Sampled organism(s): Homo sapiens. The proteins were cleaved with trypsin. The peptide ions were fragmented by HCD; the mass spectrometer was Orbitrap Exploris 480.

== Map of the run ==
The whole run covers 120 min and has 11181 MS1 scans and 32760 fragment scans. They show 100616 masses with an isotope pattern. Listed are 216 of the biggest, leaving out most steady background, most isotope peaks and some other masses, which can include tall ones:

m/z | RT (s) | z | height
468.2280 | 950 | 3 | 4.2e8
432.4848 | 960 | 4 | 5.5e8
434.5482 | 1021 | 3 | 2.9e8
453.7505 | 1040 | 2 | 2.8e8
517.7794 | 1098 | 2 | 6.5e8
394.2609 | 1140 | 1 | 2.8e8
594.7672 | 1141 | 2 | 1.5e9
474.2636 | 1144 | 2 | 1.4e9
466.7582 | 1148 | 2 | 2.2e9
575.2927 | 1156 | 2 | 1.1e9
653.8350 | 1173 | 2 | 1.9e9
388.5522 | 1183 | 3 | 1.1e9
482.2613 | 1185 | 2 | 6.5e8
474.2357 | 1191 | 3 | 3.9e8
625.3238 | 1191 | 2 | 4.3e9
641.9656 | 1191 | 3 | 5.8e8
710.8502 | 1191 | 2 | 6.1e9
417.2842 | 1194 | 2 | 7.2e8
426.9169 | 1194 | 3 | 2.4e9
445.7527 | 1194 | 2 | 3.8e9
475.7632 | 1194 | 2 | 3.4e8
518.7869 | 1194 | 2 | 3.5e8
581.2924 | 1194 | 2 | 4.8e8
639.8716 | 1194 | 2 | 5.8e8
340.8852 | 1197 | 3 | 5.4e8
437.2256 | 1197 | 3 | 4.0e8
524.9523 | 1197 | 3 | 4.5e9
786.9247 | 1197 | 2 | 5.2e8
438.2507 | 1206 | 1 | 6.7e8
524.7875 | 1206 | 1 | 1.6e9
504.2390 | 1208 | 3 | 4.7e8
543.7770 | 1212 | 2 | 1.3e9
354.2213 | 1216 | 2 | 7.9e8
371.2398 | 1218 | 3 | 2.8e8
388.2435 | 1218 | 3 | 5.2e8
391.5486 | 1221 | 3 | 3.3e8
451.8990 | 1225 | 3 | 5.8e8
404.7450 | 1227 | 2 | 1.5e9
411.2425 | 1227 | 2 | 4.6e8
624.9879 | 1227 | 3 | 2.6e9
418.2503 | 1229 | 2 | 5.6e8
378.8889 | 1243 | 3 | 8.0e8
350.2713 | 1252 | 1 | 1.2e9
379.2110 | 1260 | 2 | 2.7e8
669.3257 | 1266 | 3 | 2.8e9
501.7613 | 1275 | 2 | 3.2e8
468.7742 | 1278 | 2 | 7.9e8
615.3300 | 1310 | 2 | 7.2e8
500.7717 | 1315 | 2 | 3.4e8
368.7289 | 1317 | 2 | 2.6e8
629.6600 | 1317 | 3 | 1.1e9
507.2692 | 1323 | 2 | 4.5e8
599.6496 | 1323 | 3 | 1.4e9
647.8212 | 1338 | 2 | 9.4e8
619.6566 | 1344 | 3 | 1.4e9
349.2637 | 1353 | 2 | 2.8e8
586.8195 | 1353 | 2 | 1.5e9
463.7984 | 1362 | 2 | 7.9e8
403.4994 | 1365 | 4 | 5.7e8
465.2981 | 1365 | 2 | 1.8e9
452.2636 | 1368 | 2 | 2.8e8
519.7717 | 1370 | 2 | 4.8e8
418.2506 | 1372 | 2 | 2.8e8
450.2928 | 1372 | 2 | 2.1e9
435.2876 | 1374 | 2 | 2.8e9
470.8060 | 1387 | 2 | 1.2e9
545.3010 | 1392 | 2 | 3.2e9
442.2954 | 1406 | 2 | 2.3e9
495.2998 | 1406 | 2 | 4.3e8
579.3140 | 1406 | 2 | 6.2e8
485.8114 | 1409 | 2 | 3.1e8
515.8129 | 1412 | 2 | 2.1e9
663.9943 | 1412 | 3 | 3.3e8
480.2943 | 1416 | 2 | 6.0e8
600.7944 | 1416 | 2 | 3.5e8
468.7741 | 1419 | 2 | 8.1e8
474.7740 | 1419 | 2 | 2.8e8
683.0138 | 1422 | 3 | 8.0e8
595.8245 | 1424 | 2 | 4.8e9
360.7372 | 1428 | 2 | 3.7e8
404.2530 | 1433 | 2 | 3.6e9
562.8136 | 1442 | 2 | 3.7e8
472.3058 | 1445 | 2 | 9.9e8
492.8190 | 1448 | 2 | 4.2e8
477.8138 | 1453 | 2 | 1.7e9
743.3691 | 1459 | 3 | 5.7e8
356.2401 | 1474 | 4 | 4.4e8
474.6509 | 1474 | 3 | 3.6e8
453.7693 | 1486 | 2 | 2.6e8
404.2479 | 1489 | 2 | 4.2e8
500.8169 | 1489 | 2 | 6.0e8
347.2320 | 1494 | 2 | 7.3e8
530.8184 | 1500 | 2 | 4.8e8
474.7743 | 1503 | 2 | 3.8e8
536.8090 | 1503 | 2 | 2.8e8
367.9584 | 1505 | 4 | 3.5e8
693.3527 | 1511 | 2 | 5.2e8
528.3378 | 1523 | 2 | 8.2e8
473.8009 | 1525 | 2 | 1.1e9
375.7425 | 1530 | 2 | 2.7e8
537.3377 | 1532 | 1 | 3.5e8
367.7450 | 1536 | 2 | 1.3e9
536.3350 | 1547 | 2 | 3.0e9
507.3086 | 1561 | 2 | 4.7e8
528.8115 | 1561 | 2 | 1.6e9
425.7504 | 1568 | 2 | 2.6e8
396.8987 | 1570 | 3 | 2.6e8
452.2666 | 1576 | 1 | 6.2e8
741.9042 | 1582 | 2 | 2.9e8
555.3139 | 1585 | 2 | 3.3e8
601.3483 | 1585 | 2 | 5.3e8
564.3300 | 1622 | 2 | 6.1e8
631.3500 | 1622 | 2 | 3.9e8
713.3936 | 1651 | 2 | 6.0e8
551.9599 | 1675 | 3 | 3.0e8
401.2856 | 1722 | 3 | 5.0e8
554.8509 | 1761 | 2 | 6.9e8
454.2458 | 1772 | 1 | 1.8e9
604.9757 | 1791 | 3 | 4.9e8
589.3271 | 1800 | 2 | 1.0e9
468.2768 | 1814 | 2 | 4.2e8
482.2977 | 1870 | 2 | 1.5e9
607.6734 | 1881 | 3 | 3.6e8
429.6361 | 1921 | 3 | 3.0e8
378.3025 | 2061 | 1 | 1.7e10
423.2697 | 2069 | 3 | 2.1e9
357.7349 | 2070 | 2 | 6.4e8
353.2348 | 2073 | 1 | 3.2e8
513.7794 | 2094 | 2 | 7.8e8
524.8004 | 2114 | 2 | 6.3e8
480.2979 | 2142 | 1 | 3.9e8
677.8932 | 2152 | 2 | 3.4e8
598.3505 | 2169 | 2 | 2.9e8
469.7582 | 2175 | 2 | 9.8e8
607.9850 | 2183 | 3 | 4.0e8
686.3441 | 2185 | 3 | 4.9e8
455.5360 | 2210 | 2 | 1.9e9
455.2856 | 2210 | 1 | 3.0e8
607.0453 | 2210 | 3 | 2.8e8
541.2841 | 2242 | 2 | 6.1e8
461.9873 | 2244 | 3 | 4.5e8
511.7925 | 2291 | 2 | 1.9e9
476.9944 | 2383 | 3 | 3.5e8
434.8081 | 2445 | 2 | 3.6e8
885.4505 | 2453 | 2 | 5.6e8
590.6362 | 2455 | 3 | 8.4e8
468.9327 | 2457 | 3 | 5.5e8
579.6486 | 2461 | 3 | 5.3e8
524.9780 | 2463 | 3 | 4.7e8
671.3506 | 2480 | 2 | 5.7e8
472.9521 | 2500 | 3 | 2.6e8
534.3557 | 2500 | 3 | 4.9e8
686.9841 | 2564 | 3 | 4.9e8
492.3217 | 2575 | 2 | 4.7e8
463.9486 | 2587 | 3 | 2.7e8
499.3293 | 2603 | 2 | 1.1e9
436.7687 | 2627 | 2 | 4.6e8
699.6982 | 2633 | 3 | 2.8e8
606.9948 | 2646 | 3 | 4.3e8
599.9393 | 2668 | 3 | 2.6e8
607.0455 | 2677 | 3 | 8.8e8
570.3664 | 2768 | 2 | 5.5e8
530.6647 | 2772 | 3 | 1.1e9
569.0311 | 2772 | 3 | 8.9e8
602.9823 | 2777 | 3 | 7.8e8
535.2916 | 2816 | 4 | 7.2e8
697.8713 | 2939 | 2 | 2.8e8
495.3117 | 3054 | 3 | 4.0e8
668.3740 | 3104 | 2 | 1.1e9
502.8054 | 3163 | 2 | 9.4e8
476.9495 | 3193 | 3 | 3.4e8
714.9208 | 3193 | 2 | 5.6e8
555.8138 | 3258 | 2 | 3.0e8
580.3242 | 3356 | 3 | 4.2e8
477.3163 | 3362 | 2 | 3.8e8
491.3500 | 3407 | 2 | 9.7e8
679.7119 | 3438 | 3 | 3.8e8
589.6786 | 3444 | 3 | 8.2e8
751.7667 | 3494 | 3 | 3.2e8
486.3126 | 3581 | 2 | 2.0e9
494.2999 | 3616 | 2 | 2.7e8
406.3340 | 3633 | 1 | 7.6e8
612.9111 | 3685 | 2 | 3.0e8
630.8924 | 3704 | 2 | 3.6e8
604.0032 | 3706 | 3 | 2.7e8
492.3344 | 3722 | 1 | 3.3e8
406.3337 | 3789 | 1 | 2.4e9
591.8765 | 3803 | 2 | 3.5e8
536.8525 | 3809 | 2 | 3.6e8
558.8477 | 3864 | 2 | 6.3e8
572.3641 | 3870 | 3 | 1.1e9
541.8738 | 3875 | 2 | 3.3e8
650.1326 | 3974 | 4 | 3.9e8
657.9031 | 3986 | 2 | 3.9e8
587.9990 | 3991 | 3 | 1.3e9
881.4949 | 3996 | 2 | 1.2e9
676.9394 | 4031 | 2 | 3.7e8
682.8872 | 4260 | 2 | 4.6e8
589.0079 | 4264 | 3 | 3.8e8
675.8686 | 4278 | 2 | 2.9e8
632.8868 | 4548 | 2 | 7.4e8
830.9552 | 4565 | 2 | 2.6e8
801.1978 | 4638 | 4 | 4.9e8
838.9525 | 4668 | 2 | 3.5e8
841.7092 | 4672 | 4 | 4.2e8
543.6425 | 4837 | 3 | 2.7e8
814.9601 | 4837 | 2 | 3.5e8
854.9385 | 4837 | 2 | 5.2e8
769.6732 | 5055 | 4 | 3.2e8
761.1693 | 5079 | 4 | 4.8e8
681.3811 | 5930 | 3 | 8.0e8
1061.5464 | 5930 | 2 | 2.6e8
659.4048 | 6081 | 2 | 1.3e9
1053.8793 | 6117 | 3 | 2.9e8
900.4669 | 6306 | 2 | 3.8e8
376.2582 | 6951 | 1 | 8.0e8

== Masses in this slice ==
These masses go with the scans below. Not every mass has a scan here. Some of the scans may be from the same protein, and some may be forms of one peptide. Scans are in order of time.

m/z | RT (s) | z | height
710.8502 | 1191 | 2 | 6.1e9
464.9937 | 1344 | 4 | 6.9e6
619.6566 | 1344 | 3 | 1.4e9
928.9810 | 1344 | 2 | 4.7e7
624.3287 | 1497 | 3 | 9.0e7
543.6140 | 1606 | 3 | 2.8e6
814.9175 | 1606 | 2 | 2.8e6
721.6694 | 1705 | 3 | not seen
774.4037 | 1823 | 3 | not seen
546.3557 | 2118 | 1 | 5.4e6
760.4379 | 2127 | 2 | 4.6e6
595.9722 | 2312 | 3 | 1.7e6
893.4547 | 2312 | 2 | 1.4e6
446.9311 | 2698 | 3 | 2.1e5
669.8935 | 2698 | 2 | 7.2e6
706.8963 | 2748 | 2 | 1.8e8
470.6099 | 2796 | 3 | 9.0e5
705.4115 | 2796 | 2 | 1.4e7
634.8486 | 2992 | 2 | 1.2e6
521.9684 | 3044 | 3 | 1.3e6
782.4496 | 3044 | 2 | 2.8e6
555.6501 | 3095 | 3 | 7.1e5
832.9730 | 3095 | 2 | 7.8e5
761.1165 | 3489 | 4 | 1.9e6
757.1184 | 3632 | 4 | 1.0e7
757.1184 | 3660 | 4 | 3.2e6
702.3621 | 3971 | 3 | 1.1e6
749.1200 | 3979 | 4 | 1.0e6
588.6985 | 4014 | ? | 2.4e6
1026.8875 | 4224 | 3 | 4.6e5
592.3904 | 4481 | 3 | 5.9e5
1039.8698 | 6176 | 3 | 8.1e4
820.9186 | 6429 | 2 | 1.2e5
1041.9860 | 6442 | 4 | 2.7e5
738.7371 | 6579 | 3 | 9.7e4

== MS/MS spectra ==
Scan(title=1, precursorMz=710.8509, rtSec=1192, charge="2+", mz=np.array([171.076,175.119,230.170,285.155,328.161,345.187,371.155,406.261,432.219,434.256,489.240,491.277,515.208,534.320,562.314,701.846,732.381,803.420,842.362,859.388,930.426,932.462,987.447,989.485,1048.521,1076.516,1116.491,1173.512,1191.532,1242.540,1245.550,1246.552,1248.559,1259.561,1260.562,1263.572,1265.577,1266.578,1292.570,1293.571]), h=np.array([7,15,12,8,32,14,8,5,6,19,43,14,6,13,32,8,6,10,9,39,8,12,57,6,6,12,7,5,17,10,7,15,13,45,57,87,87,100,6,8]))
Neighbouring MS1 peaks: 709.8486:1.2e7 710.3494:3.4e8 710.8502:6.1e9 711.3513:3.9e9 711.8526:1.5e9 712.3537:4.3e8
Assignments: 175.119 = y1 | 345.187 = y3 | 432.219 = y4 | 489.240 = y5 | 859.388 = y9 | 930.426 = y10 | 987.447 = y11 | 434.256 = b1 | 491.277 = b2 | 562.314 = b3 | 732.381 = b5 | 803.420 = b6 | 932.462 = b7 | 989.485 = b8 | 1076.516 = b9 | 328.161 = y3-NH3 | 842.362 = y9-NH3 | 406.261 = a1 | 534.320 = a3 | 1048.521 = a9 | 701.846 = p-H2O^2 | 171.076 = P[Oxidation]G internal | 371.155 = P[Oxidation]GAE internal | 515.208 = P[Oxidation]GAEGS internal
Proposed sequence: [TMTpro]-EGAP[Oxidation]GAEGSP[Oxidation]GR (prob. 0.75)
Source protein: Collagen alpha-1(I) chain (COL1A1, P02452), if the peptide is right

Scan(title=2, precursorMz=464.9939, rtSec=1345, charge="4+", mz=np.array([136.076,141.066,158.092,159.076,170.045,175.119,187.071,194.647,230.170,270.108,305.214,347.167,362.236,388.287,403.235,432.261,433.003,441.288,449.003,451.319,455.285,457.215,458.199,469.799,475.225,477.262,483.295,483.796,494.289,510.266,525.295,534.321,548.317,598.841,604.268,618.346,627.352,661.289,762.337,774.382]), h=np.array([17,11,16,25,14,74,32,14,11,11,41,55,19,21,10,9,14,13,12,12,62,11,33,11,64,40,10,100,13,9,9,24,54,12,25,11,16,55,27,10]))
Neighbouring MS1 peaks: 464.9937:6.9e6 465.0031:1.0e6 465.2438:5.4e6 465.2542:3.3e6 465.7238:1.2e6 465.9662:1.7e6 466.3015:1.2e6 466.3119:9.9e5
Assignments: 175.119 = y1 | 347.167 = y3 | 475.225 = y4 | 604.268 = y5 | 661.289 = y6 | 762.337 = y7 | 362.236 = b1 | 477.262 = b2 | 455.285 = b3^2 | 483.796 = b4^2 | 548.317 = b5^2 | 598.841 = b6^2 | 627.352 = b7^2 | 158.092 = y1-NH3 | 457.215 = y4-H2O | 458.199 = y4-NH3 | 618.346 = b7-H2O^2 | 141.066 = TG-H2O internal | 159.076 = TG internal | 187.071 = GE internal | 305.214 = intact tag
Proposed sequence: [TMTpro]-GDK[TMTpro]GETGEQGDR (prob. 0.99)
Source protein: Collagen alpha-1(I) chain (COL1A1, P02452)

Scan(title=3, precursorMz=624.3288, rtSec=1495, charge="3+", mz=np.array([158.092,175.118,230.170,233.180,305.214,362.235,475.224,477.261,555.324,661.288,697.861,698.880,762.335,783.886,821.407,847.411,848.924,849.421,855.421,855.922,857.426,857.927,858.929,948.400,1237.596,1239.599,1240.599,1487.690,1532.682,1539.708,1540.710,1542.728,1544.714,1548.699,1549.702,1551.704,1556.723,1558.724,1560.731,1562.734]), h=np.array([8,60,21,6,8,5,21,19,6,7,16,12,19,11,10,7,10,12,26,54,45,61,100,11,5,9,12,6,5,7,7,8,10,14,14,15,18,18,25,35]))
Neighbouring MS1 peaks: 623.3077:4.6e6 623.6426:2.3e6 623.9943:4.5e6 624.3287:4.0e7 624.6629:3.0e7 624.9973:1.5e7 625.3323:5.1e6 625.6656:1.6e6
Assignments: -
Proposed sequence: no confident match

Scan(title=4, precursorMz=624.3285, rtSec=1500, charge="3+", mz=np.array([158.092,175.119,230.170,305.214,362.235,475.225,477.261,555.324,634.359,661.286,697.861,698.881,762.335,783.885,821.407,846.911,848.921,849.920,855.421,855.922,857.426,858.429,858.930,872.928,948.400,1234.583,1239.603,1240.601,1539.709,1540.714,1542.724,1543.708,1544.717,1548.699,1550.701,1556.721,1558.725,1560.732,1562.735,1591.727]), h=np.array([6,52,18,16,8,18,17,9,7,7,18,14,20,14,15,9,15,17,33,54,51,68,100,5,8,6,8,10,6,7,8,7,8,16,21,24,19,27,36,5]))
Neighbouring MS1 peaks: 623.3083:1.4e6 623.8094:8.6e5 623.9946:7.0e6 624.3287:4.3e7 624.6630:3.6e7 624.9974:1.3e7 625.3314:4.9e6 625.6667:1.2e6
Assignments: -
Proposed sequence: unknown

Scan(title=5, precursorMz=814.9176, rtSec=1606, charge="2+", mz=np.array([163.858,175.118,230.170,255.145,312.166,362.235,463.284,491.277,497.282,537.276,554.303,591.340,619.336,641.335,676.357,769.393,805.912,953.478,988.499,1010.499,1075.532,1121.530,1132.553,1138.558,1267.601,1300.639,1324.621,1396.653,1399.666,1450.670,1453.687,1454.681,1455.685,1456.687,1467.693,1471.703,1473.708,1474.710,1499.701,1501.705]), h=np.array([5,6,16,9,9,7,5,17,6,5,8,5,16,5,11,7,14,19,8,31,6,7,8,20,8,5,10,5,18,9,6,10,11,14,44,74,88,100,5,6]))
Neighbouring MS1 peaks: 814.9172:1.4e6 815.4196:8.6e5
Assignments: 175.118 = y1 | 497.282 = y5 | 554.303 = y6 | 641.335 = y7 | 769.393 = y9 | 953.478 = y11 | 1010.499 = y12 | 1138.558 = y13 | 1267.601 = y14 | 362.235 = b1 | 491.277 = b2 | 619.336 = b3 | 676.357 = b4 | 988.499 = b8 | 1075.532 = b9 | 1132.553 = b10 | 1300.639 = b12 | 255.145 = y2-NH3 | 312.166 = y3-NH3 | 537.276 = y6-NH3 | 1121.530 = y13-NH3 | 463.284 = a2 | 591.340 = a3 | 805.912 = p-H2O^2
Proposed sequence: [TMTpro]-GEQGPSGASGPAGPR (prob. 0.99)
Source protein: Collagen alpha-1(I) chain (COL1A1, P02452)

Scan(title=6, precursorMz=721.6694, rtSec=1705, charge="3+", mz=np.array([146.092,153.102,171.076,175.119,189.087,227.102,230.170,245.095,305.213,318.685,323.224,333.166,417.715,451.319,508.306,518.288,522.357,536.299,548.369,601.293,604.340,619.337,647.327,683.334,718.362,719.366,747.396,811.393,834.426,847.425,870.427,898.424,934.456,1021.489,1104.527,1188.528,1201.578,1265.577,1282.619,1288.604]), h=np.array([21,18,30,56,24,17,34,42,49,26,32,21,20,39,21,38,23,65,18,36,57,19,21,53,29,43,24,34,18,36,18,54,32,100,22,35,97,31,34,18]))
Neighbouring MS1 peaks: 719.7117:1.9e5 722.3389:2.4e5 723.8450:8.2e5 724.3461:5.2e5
Assignments: 175.119 = y1 | 604.340 = y5 | 719.366 = y6 | 847.425 = y7 | 934.456 = y8 | 1021.489 = y9 | 1265.577 = y11 | 536.299 = b3 | 683.334 = b4 | 811.393 = b5 | 898.424 = b6 | 1104.527 = y10-CH4SO | 1201.578 = y11-CH4SO | 1288.604 = y12-CH4SO | 518.288 = b3-H2O | 619.337 = b4-CH4SO | 747.396 = b5-CH4SO | 834.426 = b6-CH4SO | 508.306 = a3 | 870.427 = a6 | 171.076 = TS-H2O internal | 189.087 = TS internal | 245.095 = PM[Oxidation] internal | 305.213 = intact tag
Proposed sequence: [TMTpro]-SGSM[Oxidation]QSPM[Oxidation]SSQDTSQLR (prob. 0.99)
Source protein: von Willebrand factor A domain-containing protein 5A (VWA5A, O00534)

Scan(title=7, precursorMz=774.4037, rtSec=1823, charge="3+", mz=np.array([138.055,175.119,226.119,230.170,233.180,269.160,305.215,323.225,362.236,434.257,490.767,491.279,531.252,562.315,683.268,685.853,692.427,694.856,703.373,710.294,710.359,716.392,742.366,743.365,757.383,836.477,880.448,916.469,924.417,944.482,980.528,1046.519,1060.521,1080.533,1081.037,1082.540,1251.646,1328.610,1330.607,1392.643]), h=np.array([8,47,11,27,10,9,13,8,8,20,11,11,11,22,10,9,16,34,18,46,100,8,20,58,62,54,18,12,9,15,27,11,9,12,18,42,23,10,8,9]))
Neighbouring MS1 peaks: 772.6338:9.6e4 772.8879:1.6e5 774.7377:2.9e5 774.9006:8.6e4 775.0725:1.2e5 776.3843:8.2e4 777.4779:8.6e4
Assignments: 692.427 = y4 | 836.477 = y6 | 703.373 = y12^2 | 880.448 = y16^2 | 944.482 = y18^2 | 434.257 = b1 | 491.279 = b2 | 562.315 = b3 | 716.392 = b5 | 916.469 = b7 | 1060.521 = b9 | 685.853 = b12^2 | 743.365 = b13^2 | 694.856 = y12-NH3^2 | 226.119 = GAP internal | 305.215 = intact tag
Proposed sequence: [TMTpro]-EGAPGAEGSPGRDGSP[Oxidation]GAK[TMTpro] (prob. 0.70)
Source protein: Collagen alpha-1(I) chain (COL1A1, P02452), if the peptide is right

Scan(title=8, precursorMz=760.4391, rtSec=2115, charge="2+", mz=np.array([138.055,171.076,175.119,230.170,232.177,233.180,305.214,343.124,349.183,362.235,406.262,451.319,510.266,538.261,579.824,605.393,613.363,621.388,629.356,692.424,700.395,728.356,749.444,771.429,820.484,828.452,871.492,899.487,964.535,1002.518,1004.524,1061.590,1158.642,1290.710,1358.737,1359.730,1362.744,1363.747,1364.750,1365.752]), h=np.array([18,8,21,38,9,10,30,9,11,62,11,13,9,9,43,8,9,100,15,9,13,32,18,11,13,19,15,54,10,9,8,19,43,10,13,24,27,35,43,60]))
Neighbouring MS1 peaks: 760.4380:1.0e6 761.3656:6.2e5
Assignments: 451.319 = y1 | 621.388 = y3 | 692.424 = y4 | 749.444 = y5 | 820.484 = y6 | 964.535 = y8 | 1061.590 = y9 | 1158.642 = y10 | 579.824 = y10^2 | 362.235 = b1 | 613.363 = b4 | 700.395 = b5 | 771.429 = b6 | 828.452 = b7 | 899.487 = b8 | 871.492 = a8 | 171.076 = P[Oxidation]G internal | 305.214 = intact tag
Proposed sequence: [TMTpro]-GPPGSAGAP[Oxidation]GK[TMTpro] (prob. 0.75)
Source protein: Collagen alpha-1(I) chain (COL1A1, P02452), if the peptide is right

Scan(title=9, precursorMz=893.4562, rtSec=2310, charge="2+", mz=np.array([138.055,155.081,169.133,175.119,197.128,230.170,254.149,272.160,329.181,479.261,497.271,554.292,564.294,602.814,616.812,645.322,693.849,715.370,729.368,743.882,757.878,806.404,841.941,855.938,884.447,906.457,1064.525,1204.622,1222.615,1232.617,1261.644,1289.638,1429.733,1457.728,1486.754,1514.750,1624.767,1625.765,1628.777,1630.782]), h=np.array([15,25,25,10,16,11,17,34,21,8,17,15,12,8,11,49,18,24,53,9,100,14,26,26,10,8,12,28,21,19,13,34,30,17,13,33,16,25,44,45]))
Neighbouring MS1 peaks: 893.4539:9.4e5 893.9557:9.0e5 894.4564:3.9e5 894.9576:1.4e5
Assignments: 272.160 = y3 | 329.181 = y4 | 497.271 = y6 | 554.292 = y7 | 1222.615 = y14 | 564.294 = b3 | 906.457 = b6 | 1064.525 = b8 | 1232.617 = b10 | 616.812 = b10^2 | 1289.638 = b11 | 645.322 = b11^2 | 693.849 = b12^2 | 1457.728 = b13 | 729.368 = b13^2 | 1514.750 = b14 | 757.878 = b14^2 | 806.404 = b15^2 | 855.938 = b16^2 | 254.149 = y3-H2O | 1204.622 = a10 | 1261.644 = a11 | 1429.733 = a13 | 1486.754 = a14 | 884.447 = p-H2O^2 | 155.081 = GP internal | 169.133 = PV-CO internal | 197.128 = PV internal
Proposed sequence: [TMTpro]-SGDRGETGPAGPAGPVG (prob. 0.99)
Source protein: Collagen alpha-1(I) chain (COL1A1, P02452)

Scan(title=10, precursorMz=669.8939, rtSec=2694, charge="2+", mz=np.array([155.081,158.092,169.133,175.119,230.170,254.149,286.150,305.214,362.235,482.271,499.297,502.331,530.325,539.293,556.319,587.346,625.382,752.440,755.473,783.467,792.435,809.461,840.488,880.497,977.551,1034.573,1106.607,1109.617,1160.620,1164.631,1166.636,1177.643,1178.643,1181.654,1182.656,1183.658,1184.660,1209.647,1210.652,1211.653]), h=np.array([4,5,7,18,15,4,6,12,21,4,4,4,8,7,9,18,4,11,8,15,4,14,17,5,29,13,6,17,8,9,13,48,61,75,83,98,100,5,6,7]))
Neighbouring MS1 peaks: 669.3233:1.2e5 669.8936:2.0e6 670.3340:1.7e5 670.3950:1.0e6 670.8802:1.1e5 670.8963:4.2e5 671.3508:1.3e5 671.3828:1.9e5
Assignments: 175.119 = y1 | 499.297 = y5 | 556.319 = y6 | 752.440 = y8 | 809.461 = y9 | 880.497 = y10 | 977.551 = y11 | 362.235 = b1 | 530.325 = b3 | 587.346 = b4 | 783.467 = b6 | 840.488 = b7 | 158.092 = y1-NH3 | 286.150 = y3-NH3 | 482.271 = y5-NH3 | 539.293 = y6-NH3 | 792.435 = y9-NH3 | 502.331 = a3 | 755.473 = a6 | 254.149 = GPV internal | 305.214 = intact tag
Proposed sequence: [TMTpro]-GPAGPVGPVGAR (prob. 0.99)
Source protein: Collagen alpha-1(I) chain (COL1A1, P02452)

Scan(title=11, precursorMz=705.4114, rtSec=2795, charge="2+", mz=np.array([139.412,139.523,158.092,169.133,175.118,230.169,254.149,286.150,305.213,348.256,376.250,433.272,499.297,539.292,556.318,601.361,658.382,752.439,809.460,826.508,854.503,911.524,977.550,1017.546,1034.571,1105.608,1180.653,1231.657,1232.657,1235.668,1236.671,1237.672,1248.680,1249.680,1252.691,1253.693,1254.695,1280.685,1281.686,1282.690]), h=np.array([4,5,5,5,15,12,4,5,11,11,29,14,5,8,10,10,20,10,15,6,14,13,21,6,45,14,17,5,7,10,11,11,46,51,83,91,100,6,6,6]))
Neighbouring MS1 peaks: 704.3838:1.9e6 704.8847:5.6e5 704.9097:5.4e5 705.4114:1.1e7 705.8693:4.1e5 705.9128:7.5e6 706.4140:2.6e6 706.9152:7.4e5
Against scan 10, this peptide measures about 71.03 Da heavier. Shared peaks include that scan's y1, y5, y6, y8, y9 and y11. Shifted by that mass: that scan's b1 to 433.272 (b2 here), b3 to 601.361 (b4 here), b4 to 658.382 (b5 here), b6 to 854.503 (b7 here), b7 to 911.524 (b8 here).
Assignments: 175.118 = y1 | 499.297 = y5 | 556.318 = y6 | 752.439 = y8 | 809.460 = y9 | 977.550 = y11 | 1034.571 = y12 | 376.250 = b1 | 433.272 = b2 | 601.361 = b4 | 658.382 = b5 | 854.503 = b7 | 911.524 = b8 | 158.092 = y1-NH3 | 286.150 = y3-NH3 | 539.292 = y6-NH3 | 1017.546 = y12-NH3 | 348.256 = a1 | 826.508 = a7 | 254.149 = GPV internal | 305.213 = intact tag
Proposed sequence: [TMTpro]-AGPAGPVGPVGAR (prob. 0.99)
Source protein: Collagen alpha-1(I) chain (COL1A1, P02452)

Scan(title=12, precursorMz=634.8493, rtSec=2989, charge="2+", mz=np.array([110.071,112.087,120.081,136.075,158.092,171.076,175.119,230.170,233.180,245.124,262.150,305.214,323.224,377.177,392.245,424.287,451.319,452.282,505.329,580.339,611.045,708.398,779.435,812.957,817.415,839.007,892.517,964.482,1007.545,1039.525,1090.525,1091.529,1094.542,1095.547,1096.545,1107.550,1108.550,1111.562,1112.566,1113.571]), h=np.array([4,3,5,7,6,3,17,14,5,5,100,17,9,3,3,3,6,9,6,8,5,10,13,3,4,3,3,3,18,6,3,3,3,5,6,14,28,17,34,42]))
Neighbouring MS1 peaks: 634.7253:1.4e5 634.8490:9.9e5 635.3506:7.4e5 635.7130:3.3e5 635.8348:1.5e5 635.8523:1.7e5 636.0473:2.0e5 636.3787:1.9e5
Assignments: 175.119 = y1 | 262.150 = y2 | 377.177 = y3 | 817.415 = y7 | 452.282 = b1 | 580.339 = b2 | 708.398 = b3 | 779.435 = b4 | 892.517 = b5 | 1007.545 = b6 | 158.092 = y1-NH3 | 245.124 = y2-NH3 | 424.287 = a1 | 112.087 = imm. R-NH3 | 120.081 = imm. F | 305.214 = intact tag
Proposed sequence: [TMTpro]-FQQAIDSR (prob. 0.99)
Source protein: Caspase-14 (CASP14, P31944), a common contaminant

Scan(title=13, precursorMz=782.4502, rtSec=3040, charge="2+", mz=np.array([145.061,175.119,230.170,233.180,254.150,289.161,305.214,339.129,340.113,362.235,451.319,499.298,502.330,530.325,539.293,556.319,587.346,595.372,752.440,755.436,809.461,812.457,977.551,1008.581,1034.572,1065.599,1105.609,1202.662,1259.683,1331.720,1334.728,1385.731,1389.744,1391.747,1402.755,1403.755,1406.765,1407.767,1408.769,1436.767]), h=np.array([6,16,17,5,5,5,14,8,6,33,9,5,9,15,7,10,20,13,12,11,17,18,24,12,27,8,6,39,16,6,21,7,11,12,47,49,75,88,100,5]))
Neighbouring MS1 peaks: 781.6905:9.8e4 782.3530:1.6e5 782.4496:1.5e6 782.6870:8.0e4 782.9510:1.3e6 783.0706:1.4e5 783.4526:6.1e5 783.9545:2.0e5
Compared with scan 11, the neutral mass is about 154.08 Da heavier. Recurring here: scan 11's y1, y5, y6, y8, y9, y11 and y12. Moved by the same mass: scan 11's b1 to 530.325 (b3 here), b2 to 587.346 (b4 here), b4 to 755.436 (b6 here), b5 to 812.457 (b7 here), b7 to 1008.581 (b9 here).
Assignments: 175.119 = y1 | 499.298 = y5 | 556.319 = y6 | 752.440 = y8 | 809.461 = y9 | 977.551 = y11 | 1034.572 = y12 | 1105.609 = y13 | 1202.662 = y14 | 362.235 = b1 | 530.325 = b3 | 587.346 = b4 | 755.436 = b6 | 812.457 = b7 | 1008.581 = b9 | 1065.599 = b10 | 539.293 = y6-NH3 | 502.330 = a3 | 254.150 = GPV internal | 305.214 = intact tag
Proposed sequence: [TMTpro]-GPAGPAGPVGPVGAR (prob. 0.99)
Source protein: Collagen alpha-1(I) chain (COL1A1, P02452)

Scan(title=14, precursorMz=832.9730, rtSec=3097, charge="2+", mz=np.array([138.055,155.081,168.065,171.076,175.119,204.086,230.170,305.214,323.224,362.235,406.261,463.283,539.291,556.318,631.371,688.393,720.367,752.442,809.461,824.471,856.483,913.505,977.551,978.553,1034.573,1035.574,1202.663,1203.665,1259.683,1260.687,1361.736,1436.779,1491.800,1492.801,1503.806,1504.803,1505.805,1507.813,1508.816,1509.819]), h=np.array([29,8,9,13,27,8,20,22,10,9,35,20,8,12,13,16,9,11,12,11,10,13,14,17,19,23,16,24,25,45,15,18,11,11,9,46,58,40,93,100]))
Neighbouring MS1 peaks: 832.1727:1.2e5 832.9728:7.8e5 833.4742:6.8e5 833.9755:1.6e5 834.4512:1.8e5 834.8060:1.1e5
Compared with scan 13, this peptide measures about 101.05 Da heavier. Recurring here: scan 13's y1, y6, y8, y9, y11, y12 and y14. Moved by the same mass: that scan's b1 to 463.283 (b2 here), b3 to 631.371 (b4 here), b4 to 688.393 (b5 here), b6 to 856.483 (b7 here), b7 to 913.505 (b8 here).
Assignments: 175.119 = y1 | 556.318 = y6 | 752.442 = y8 | 809.461 = y9 | 977.551 = y11 | 1034.573 = y12 | 1202.663 = y14 | 1259.683 = y15 | 406.261 = b1 | 463.283 = b2 | 631.371 = b4 | 688.393 = b5 | 856.483 = b7 | 913.505 = b8 | 539.291 = y6-NH3 | 305.214 = intact tag | 1035.574 = y12 13C
Proposed sequence: [TMTpro]-TGPAGPAGPVGPVGAR (prob. 0.99)
Source protein: Collagen alpha-1(I) chain (COL1A1, P02452)

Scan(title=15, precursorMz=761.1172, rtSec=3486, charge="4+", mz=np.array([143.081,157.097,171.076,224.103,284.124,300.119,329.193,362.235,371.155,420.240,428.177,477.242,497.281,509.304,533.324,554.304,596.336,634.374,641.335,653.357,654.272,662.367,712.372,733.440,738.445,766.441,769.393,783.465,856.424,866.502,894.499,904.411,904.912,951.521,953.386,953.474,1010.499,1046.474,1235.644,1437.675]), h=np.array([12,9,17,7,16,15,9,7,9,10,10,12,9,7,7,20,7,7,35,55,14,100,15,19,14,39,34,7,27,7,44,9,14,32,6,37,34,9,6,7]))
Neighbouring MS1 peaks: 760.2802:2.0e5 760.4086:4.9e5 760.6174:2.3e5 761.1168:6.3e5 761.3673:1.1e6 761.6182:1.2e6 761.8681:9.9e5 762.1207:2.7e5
Compared with scan 5, this peptide measures about 1412.62 Da heavier. Recurring here: scan 5's b1, y5, y6, y7, y9, y11 and y12.
Assignments: 329.193 = y3 | 497.281 = y5 | 554.304 = y6 | 641.335 = y7 | 712.372 = y8 | 769.393 = y9 | 856.424 = y10 | 953.474 = y11 | 477.242 = y11^2 | 1010.499 = y12 | 1437.675 = y16 | 904.411 = y20^2 | 362.235 = b1 | 509.304 = b2 | 596.336 = b3 | 653.357 = b4 | 766.441 = b5 | 894.499 = b6 | 951.521 = b7 | 738.445 = a5 | 866.502 = a6 | 143.081 = GP[Oxidation]-CO internal | 171.076 = GP[Oxidation] internal | 284.124 = GP[Oxidation]P[Oxidation] internal | 300.119 = P[Oxidation]GE internal | 371.155 = P[Oxidation]P[Oxidation]GS internal | 428.177 = P[Oxidation]GEQ internal | 904.912 = y20^2 13C
Proposed sequence: [TMTpro]-GFSGLQGP[Oxidation]P[Oxidation]GP[Oxidation]P[Oxidation]GSP[Oxidation]GEQGPSGASGPAGPR (prob. 0.70)
Source protein: Collagen alpha-1(I) chain (COL1A1, P02452), if the peptide is right

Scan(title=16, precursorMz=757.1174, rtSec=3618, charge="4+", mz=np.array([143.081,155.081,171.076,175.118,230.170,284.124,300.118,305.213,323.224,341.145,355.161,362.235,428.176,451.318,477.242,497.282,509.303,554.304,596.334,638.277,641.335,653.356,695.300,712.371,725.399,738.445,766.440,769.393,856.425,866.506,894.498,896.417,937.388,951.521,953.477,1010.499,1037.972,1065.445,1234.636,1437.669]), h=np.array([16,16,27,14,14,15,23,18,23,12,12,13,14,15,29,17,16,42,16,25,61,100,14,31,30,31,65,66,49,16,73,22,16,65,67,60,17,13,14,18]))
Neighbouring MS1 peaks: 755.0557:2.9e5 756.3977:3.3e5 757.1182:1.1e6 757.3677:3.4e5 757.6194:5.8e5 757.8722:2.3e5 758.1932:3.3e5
Compared with scan 5, the neutral mass is about 1396.62 Da heavier. The peaks in common include scan 5's b1, y1, y5, y6, y7, y9, y11 and y12.
Assignments: 175.118 = y1 | 497.282 = y5 | 554.304 = y6 | 641.335 = y7 | 712.371 = y8 | 769.393 = y9 | 856.425 = y10 | 953.477 = y11 | 477.242 = y11^2 | 1010.499 = y12 | 1437.669 = y16 | 896.417 = y20^2 | 1037.972 = y23^2 | 362.235 = b1 | 509.303 = b2 | 596.334 = b3 | 653.356 = b4 | 766.440 = b5 | 894.498 = b6 | 951.521 = b7 | 1234.636 = b10 | 738.445 = a5 | 866.506 = a6 | 143.081 = GP[Oxidation]-CO internal | 155.081 = GP internal | 171.076 = GP[Oxidation] internal | 284.124 = GP[Oxidation]P[Oxidation] internal | 300.118 = P[Oxidation]GE internal | 341.145 = GP[Oxidation]P[Oxidation]G internal | 355.161 = PP[Oxidation]GS internal | 428.176 = P[Oxidation]GEQ internal | 305.213 = intact tag
Proposed sequence: [TMTpro]-GFSGLQGP[Oxidation]P[Oxidation]GPP[Oxidation]GSP[Oxidation]GEQGPSGASGPAGPR (prob. 0.65)
Source protein: Collagen alpha-1(I) chain (COL1A1, P02452), if the peptide is right

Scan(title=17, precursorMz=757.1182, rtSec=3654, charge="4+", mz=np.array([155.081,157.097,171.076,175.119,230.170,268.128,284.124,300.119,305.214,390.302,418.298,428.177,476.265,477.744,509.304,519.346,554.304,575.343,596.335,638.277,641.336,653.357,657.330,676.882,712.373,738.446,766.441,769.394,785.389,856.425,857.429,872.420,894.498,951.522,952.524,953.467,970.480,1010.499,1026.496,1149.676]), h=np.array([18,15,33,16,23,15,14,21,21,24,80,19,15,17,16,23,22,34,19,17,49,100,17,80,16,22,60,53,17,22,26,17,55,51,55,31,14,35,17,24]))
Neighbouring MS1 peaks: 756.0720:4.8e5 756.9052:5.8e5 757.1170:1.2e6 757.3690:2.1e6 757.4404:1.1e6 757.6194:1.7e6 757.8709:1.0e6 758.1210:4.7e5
Assignments: 175.119 = y1 | 554.304 = y6 | 641.336 = y7 | 712.373 = y8 | 769.394 = y9 | 856.425 = y10 | 1010.499 = y12 | 509.304 = b2 | 596.335 = b3 | 653.357 = b4 | 766.441 = b5 | 894.498 = b6 | 951.522 = b7 | 738.446 = a5 | 155.081 = GP internal | 171.076 = GP[Oxidation] internal | 268.128 = P[Oxidation]GP internal | 284.124 = GP[Oxidation]P[Oxidation] internal | 300.119 = P[Oxidation]GE internal | 428.177 = P[Oxidation]GEQ internal | 305.214 = intact tag | 952.524 = b7 13C
Proposed sequence: [TMTpro]-GFSGLQGP[Oxidation]P[Oxidation]GPP[Oxidation]GSP[Oxidation]GEQGPSGASGPAGPR (prob. 0.15) / [TMTpro]-GFSGLQGPP[Oxidation]GP[Oxidation]P[Oxidation]GSP[Oxidation]GEQGPSGASGPAGPR (prob. 0.15)
The site of the modification is ambiguous.
Source protein: Collagen alpha-1(I) chain (COL1A1, P02452), if the peptide is right

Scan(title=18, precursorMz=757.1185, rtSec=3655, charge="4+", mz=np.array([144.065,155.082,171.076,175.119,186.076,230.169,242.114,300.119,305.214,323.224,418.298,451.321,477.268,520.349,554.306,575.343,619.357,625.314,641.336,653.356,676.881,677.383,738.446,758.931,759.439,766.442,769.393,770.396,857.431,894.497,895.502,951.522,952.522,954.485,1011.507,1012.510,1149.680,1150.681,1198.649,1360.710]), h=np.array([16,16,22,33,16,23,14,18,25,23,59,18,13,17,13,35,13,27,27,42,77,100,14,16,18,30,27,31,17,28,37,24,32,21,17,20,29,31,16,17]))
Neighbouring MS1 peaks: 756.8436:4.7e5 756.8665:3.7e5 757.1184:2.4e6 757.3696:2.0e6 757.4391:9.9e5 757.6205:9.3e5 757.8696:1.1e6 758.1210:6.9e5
Assignments: 175.119 = y1 | 554.306 = y6 | 641.336 = y7 | 769.393 = y9 | 653.356 = b4 | 766.442 = b5 | 894.497 = b6 | 951.522 = b7 | 738.446 = a5 | 242.114 = GPS internal | 300.119 = P[Oxidation]GE internal | 305.214 = intact tag
Proposed sequence: [TMTpro]-GFSGLQGP[Oxidation]P[Oxidation]GPP[Oxidation]GSP[Oxidation]GEQGPSGASGPAGPR (prob. 0.10) / [TMTpro]-GFSGLQGPP[Oxidation]GP[Oxidation]P[Oxidation]GSP[Oxidation]GEQGPSGASGPAGPR (prob. 0.10) / [TMTpro]-GFSGLQGPP[Oxidation]GPP[Oxidation]GSP[Oxidation]GEQGP[Oxidation]SGASGPAGPR (prob. 0.10)
The site of the modification is ambiguous.
Source protein: Collagen alpha-1(I) chain (COL1A1, P02452), if the peptide is right

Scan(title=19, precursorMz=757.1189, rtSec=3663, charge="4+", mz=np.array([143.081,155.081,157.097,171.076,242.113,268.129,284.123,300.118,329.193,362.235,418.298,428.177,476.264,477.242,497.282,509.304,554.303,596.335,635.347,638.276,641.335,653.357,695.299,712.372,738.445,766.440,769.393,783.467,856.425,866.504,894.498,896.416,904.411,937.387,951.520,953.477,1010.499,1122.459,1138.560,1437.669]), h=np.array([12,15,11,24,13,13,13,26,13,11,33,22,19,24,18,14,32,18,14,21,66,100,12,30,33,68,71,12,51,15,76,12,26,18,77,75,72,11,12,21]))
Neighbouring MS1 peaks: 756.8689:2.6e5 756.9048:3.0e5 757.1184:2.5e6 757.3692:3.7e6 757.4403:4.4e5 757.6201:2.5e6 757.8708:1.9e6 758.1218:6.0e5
Assignments: 329.193 = y3 | 497.282 = y5 | 554.303 = y6 | 641.335 = y7 | 712.372 = y8 | 769.393 = y9 | 856.425 = y10 | 953.477 = y11 | 477.242 = y11^2 | 1010.499 = y12 | 1138.560 = y13 | 1437.669 = y16 | 904.411 = y20^2 | 362.235 = b1 | 509.304 = b2 | 596.335 = b3 | 653.357 = b4 | 766.440 = b5 | 894.498 = b6 | 951.520 = b7 | 635.347 = b4-H2O | 738.445 = a5 | 866.504 = a6 | 143.081 = P[Oxidation]G-CO internal | 155.081 = GP internal | 171.076 = P[Oxidation]G internal | 242.113 = GPS internal | 268.129 = GPP[Oxidation] internal | 284.123 = P[Oxidation]GP[Oxidation] internal | 300.118 = P[Oxidation]GE internal | 428.177 = P[Oxidation]GEQ internal
Proposed sequence: [TMTpro]-GFSGLQGPP[Oxidation]GP[Oxidation]P[Oxidation]GSP[Oxidation]GEQGPSGASGPAGPR (prob. 0.35) / [TMTpro]-GFSGLQGP[Oxidation]P[Oxidation]GPP[Oxidation]GSP[Oxidation]GEQGPSGASGPAGPR (prob. 0.35)
The site of the modification is ambiguous.
Source protein: Collagen alpha-1(I) chain (COL1A1, P02452), if the peptide is right

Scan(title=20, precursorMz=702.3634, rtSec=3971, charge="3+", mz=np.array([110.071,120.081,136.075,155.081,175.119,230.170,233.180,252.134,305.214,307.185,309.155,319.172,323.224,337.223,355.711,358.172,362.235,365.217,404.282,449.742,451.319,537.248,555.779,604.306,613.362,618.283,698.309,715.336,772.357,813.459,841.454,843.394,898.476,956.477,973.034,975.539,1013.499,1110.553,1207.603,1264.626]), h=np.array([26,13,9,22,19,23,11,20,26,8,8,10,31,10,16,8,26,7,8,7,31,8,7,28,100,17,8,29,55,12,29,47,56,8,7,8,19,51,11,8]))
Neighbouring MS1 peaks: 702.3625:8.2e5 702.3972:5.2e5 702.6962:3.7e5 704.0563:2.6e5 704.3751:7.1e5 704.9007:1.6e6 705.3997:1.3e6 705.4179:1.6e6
Assignments: 175.119 = y1 | 319.172 = y3 | 618.283 = y6 | 715.336 = y7 | 358.172 = y7^2 | 772.357 = y8 | 843.394 = y9 | 956.477 = y10 | 1013.499 = y11 | 1110.553 = y12 | 555.779 = y12^2 | 1207.603 = y13 | 604.306 = y13^2 | 1264.626 = y14 | 362.235 = b1 | 613.362 = b4 | 841.454 = b6 | 898.476 = b7 | 698.309 = y7-NH3 | 813.459 = a6 | 155.081 = PG internal | 252.134 = PPG internal | 309.155 = GPPG internal | 365.217 = PPGL internal | 537.248 = PPGPMG internal | 305.214 = intact tag
Proposed sequence: [TMTpro]-GPPGPMGPPGLAGPP[Oxidation]GESGR (prob. 0.70)
Source protein: Collagen alpha-1(I) chain (COL1A1, P02452), if the peptide is right

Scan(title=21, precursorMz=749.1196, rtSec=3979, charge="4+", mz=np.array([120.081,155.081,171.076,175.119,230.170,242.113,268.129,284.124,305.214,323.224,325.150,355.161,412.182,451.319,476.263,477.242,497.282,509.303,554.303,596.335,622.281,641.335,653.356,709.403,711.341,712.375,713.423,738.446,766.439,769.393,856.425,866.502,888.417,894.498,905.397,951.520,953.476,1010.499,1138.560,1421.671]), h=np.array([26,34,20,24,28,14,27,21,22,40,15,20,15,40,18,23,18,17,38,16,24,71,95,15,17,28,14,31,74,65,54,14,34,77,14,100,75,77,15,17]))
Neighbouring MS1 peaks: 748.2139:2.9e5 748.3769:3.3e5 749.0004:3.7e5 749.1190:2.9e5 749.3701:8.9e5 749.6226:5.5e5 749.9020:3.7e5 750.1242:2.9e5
Compared with scan 5, this peptide measures about 1364.63 Da heavier. Shared peaks include that scan's y1, y5, y6, y7, y9, y11, y12 and y13.
Assignments: 175.119 = y1 | 497.282 = y5 | 554.303 = y6 | 641.335 = y7 | 712.375 = y8 | 769.393 = y9 | 856.425 = y10 | 953.476 = y11 | 477.242 = y11^2 | 1010.499 = y12 | 1138.560 = y13 | 1421.671 = y16 | 711.341 = y16^2 | 888.417 = y20^2 | 509.303 = b2 | 596.335 = b3 | 653.356 = b4 | 766.439 = b5 | 894.498 = b6 | 951.520 = b7 | 738.446 = a5 | 866.502 = a6 | 155.081 = GP internal | 171.076 = P[Oxidation]G internal | 242.113 = GSP internal | 268.129 = GPP[Oxidation] internal | 284.124 = PGE internal | 325.150 = GPP[Oxidation]G internal | 355.161 = PP[Oxidation]GS internal | 412.182 = PGEQ internal | 120.081 = imm. F | 305.214 = intact tag
Proposed sequence: [TMTpro]-GFSGLQGPP[Oxidation]GPP[Oxidation]GSPGEQGPSGASGPAGPR (prob. 0.60)
Source protein: Collagen alpha-1(I) chain (COL1A1, P02452), if the peptide is right

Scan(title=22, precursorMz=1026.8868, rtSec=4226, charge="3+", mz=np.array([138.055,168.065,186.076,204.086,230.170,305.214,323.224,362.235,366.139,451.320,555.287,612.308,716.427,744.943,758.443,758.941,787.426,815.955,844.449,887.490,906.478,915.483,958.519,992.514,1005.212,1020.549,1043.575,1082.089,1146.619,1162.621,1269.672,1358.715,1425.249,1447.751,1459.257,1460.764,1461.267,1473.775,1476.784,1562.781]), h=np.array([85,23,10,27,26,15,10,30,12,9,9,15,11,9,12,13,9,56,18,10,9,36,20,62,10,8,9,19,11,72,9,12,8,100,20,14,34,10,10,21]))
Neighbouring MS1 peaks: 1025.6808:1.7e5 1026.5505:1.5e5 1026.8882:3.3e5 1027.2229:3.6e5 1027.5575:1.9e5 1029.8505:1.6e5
Assignments: 555.287 = y5 | 612.308 = y6 | 992.514 = y10 | 1162.621 = y12 | 1146.619 = y21^2 | 906.478 = y26^3 | 362.235 = b1 | 787.426 = b6 | 844.449 = b7 | 915.483 = b8 | 887.490 = a8 | 305.214 = intact tag
Proposed sequence: [TMTpro]-GPP[Oxidation]GSAGAP[Oxidation]GK[TMTpro]DGLNGLP[Oxidation]GPIGP[Oxidation]P[Oxidation]GPR (prob. 0.15) / [TMTpro]-GPP[Oxidation]GSAGAP[Oxidation]GK[TMTpro]DGLNGLP[Oxidation]GPIGPP[Oxidation]GP[Oxidation]R (prob. 0.15)
The site of the modification is ambiguous.
Source protein: Collagen alpha-1(I) chain (COL1A1, P02452), if the peptide is right

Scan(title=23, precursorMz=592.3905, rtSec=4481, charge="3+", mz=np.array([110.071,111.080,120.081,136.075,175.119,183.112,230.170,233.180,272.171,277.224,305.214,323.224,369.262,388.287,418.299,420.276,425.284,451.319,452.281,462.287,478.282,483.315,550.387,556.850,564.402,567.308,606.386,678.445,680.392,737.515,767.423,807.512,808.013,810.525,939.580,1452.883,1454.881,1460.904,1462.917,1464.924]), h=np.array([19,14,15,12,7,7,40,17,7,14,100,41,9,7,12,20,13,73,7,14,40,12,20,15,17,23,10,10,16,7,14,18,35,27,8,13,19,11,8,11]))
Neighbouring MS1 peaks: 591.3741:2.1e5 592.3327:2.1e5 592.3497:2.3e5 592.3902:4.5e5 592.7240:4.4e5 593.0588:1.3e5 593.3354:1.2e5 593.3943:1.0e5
Assignments: 451.319 = y1 | 564.402 = y2 | 939.580 = y5 | 737.515 = b1 | 369.262 = b1^2 | 483.315 = b3^2 | 556.850 = b4^2 | 606.386 = b5^2 | 120.081 = imm. F | 305.214 = intact tag
Proposed sequence: [TMTpro]-K[TMTpro]VEFVLK[TMTpro] (prob. 0.99)
Source protein: Attractin (ATRN, O75882)

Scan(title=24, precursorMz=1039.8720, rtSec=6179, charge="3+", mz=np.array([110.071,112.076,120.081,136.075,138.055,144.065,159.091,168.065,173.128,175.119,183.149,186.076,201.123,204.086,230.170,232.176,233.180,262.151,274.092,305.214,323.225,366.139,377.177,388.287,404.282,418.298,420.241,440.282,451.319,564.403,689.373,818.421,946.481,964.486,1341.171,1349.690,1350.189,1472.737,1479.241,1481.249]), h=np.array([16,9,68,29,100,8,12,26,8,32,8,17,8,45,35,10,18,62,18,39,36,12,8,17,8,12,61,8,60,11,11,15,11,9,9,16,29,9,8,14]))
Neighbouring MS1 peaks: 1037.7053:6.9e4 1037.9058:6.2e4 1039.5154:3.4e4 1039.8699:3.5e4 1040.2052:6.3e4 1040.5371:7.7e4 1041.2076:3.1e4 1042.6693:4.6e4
Compared with scan 12, the neutral mass is about 1848.91 Da heavier. The peaks in common include that scan's y1, y2 and y3.
Assignments: 175.119 = y1 | 262.151 = y2 | 377.177 = y3 | 964.486 = y8 | 1349.690 = y20^2 | 420.241 = b1 | 689.373 = b4 | 818.421 = b5 | 946.481 = b6 | 1341.171 = y20-NH3^2 | 120.081 = imm. F | 305.214 = intact tag | 1350.189 = y20^2 13C
Proposed sequence: [TMTpro]-DPTAEQFQEELEK[TMTpro]FQQAIDSR (prob. 0.90)
Source protein: Caspase-14 (CASP14, P31944), a common contaminant

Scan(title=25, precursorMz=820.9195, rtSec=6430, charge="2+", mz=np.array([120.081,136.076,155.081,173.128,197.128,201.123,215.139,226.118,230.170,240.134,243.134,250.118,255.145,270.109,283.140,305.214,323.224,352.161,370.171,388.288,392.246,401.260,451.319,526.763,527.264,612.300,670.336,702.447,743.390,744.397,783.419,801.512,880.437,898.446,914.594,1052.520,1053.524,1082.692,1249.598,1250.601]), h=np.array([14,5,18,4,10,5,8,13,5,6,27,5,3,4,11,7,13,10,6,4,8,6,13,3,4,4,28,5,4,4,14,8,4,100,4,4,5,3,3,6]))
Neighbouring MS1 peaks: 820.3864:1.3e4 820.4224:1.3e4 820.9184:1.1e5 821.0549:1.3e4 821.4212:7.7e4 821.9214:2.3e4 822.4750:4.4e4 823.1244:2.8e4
Assignments: 743.390 = y8 | 1249.598 = y12 | 392.246 = b1 | 670.336 = b3 | 783.419 = b4 | 898.446 = b5 | 1052.520 = b7 | 243.134 = y2-H2O | 880.437 = b5-H2O | 155.081 = PG internal | 173.128 = SL-CO internal | 201.123 = SL internal | 226.118 = PGA internal | 270.109 = DPG internal | 283.140 = PGAG internal | 370.171 = PGAGS internal | 136.076 = imm. Y | 305.214 = intact tag | 1053.524 = b7 13C
Proposed sequence: [TMTpro]-SYDLDPGAGSLEI (prob. 0.90)
Source protein: Apolipoprotein F (APOF, Q13790)

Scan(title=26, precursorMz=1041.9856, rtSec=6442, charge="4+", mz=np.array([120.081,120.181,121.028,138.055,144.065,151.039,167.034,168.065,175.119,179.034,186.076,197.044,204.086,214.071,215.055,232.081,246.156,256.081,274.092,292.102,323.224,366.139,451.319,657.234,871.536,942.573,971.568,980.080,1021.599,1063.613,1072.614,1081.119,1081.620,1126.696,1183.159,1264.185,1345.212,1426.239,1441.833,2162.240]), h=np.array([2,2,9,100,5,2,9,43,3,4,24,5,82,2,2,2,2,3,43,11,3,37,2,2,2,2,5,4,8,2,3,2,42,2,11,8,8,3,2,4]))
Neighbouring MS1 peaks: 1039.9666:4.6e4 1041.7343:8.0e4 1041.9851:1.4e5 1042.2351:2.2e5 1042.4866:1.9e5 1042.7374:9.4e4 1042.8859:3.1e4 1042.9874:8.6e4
Assignments: 175.119 = y1 | 246.156 = y2 | 871.536 = y8 | 942.573 = y9 | 1126.696 = y11 | 1441.833 = y14 | 138.055 = oxonium HexNAc fragment | 144.065 = oxonium HexNAc fragment | 168.065 = oxonium HexNAc-2H2O | 186.076 = oxonium HexNAc-H2O | 204.086 = oxonium HexNAc | 274.092 = oxonium NeuAc-H2O | 292.102 = oxonium NeuAc | 366.139 = oxonium HexHexNAc | 657.234 = oxonium HexHexNAcNeuAc | 980.080 = Y0^2 | 1081.620 = Y1^2 | 1183.159 = Y2^2 | 1264.185 = Y3^2 | 1345.212 = Y4^2 | 1426.239 = Y5^2 | 2162.240 = Y1
Proposed sequence: [TMTpro]-N[Glycan:HexNAc4Hex5NeuAc2]VSVEALASALQLLAR at M+1 (prob. 0.90)
Source protein: Apolipoprotein F (APOF, Q13790)

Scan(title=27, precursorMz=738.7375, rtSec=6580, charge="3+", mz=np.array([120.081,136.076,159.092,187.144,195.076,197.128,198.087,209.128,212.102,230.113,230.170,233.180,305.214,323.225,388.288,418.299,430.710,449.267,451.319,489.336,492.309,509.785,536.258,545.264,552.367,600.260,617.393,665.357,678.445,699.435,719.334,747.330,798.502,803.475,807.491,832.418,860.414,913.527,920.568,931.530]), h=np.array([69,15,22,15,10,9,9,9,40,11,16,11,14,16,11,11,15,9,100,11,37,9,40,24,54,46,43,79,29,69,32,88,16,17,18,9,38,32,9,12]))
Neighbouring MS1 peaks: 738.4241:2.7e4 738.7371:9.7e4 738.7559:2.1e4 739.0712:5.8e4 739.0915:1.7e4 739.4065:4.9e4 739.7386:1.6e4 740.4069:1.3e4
Assignments: 451.319 = y1 | 552.367 = y2 | 699.435 = y3 | 798.502 = y4 | 913.527 = y5 | 449.267 = b2 | 600.260 = b3 | 747.330 = b4 | 860.414 = b5 | 719.334 = a4 | 832.418 = a5 | 212.102 = QT-H2O internal | 230.113 = QT internal | 120.081 = imm. F | 305.214 = intact tag
Proposed sequence: [TMTpro]-GSC[Trioxidation]FIQTLVDVFTK[TMTpro] (prob. 0.90)
Source protein: Caspase-14 (CASP14, P31944), a common contaminant

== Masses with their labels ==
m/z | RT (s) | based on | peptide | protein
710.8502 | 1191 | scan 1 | [TMTpro]-EGAP[Oxidation]GAEGSP[Oxidation]GR (uncertain) | COL1A1, if the peptide is right
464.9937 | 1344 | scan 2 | [TMTpro]-GDK[TMTpro]GETGEQGDR | COL1A1
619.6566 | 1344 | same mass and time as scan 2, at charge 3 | [TMTpro]-GDK[TMTpro]GETGEQGDR | COL1A1
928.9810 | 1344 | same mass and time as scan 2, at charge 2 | [TMTpro]-GDK[TMTpro]GETGEQGDR | COL1A1
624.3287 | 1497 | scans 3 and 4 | unassigned | -
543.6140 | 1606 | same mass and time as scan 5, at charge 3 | [TMTpro]-GEQGPSGASGPAGPR | COL1A1
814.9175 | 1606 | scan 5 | [TMTpro]-GEQGPSGASGPAGPR | COL1A1
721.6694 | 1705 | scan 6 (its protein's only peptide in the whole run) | [TMTpro]-SGSM[Oxidation]QSPM[Oxidation]SSQDTSQLR | VWA5A (rests on one peptide)
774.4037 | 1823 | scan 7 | [TMTpro]-EGAPGAEGSPGRDGSP[Oxidation]GAK[TMTpro] (uncertain) | COL1A1, if the peptide is right
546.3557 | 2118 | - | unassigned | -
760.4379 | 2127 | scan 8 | [TMTpro]-GPPGSAGAP[Oxidation]GK[TMTpro] (uncertain) | COL1A1, if the peptide is right
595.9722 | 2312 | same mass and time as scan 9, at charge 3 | [TMTpro]-SGDRGETGPAGPAGPVG | COL1A1
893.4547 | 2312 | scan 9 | [TMTpro]-SGDRGETGPAGPAGPVG | COL1A1
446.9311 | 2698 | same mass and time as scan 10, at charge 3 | [TMTpro]-GPAGPVGPVGAR | COL1A1
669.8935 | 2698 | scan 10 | [TMTpro]-GPAGPVGPVGAR | COL1A1
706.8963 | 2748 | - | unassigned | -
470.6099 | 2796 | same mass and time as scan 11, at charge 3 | [TMTpro]-AGPAGPVGPVGAR | COL1A1
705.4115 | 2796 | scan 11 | [TMTpro]-AGPAGPVGPVGAR | COL1A1
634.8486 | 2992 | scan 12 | [TMTpro]-FQQAIDSR | CASP14, a contaminant
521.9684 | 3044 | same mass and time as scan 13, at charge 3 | [TMTpro]-GPAGPAGPVGPVGAR | COL1A1
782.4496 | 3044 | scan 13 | [TMTpro]-GPAGPAGPVGPVGAR | COL1A1
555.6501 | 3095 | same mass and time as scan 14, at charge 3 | [TMTpro]-TGPAGPAGPVGPVGAR | COL1A1
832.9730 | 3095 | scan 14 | [TMTpro]-TGPAGPAGPVGPVGAR | COL1A1
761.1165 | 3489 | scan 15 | [TMTpro]-GFSGLQGP[Oxidation]P[Oxidation]GP[Oxidation]P[Oxidation]GSP[Oxidation]GEQGPSGASGPAGPR (uncertain) | COL1A1, if the peptide is right
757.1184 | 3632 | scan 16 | [TMTpro]-GFSGLQGP[Oxidation]P[Oxidation]GPP[Oxidation]GSP[Oxidation]GEQGPSGASGPAGPR (uncertain) | COL1A1, if the peptide is right
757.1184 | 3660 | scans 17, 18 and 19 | [TMTpro]-GFSGLQGPP[Oxidation]GP[Oxidation]P[Oxidation]GSP[Oxidation]GEQGPSGASGPAGPR (only a guess) | COL1A1, if the peptide is right
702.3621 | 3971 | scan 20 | [TMTpro]-GPPGPMGPPGLAGPP[Oxidation]GESGR (uncertain) | COL1A1, if the peptide is right
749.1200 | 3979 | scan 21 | [TMTpro]-GFSGLQGPP[Oxidation]GPP[Oxidation]GSPGEQGPSGASGPAGPR (uncertain) | COL1A1, if the peptide is right
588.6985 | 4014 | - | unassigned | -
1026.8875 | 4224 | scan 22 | [TMTpro]-GPP[Oxidation]GSAGAP[Oxidation]GK[TMTpro]DGLNGLP[Oxidation]GPIGP[Oxidation]P[Oxidation]GPR (only a guess) | COL1A1, if the peptide is right
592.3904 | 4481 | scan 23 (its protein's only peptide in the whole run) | [TMTpro]-K[TMTpro]VEFVLK[TMTpro] | ATRN (rests on one peptide)
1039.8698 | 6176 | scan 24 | [TMTpro]-DPTAEQFQEELEK[TMTpro]FQQAIDSR | CASP14, a contaminant
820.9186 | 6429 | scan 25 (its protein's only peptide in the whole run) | [TMTpro]-SYDLDPGAGSLEI | APOF (rests on one peptide)
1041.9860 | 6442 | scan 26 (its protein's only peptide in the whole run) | [TMTpro]-N[Glycan:HexNAc4Hex5NeuAc2]VSVEALASALQLLAR at M+1 | APOF (rests on one peptide)
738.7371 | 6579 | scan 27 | [TMTpro]-GSC[Trioxidation]FIQTLVDVFTK[TMTpro] | CASP14, a contaminant

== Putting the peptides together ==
- Scans 2, 5, 9, 10, 11, 13 and 14: 7 peptides of Collagen alpha-1(I) chain (COL1A1, P02452). These scans cover residues 1063-1084, 1094-1105 and 1127-1141 of its 1464 residues. Scans 1, 7, 8, 15, 16, 17, 18, 19, 20, 21 and 22 may belong here too.
- Scans 12, 24 and 27: 3 peptides of Caspase-14 (CASP14, P31944), a common contaminant. These scans cover residues 55-75 and 184-197 of its 242 residues.
- Scans 25 and 26: 2 peptides of Apolipoprotein F (APOF, Q13790). These scans cover residues 139-154 and 314-326 of its 326 residues.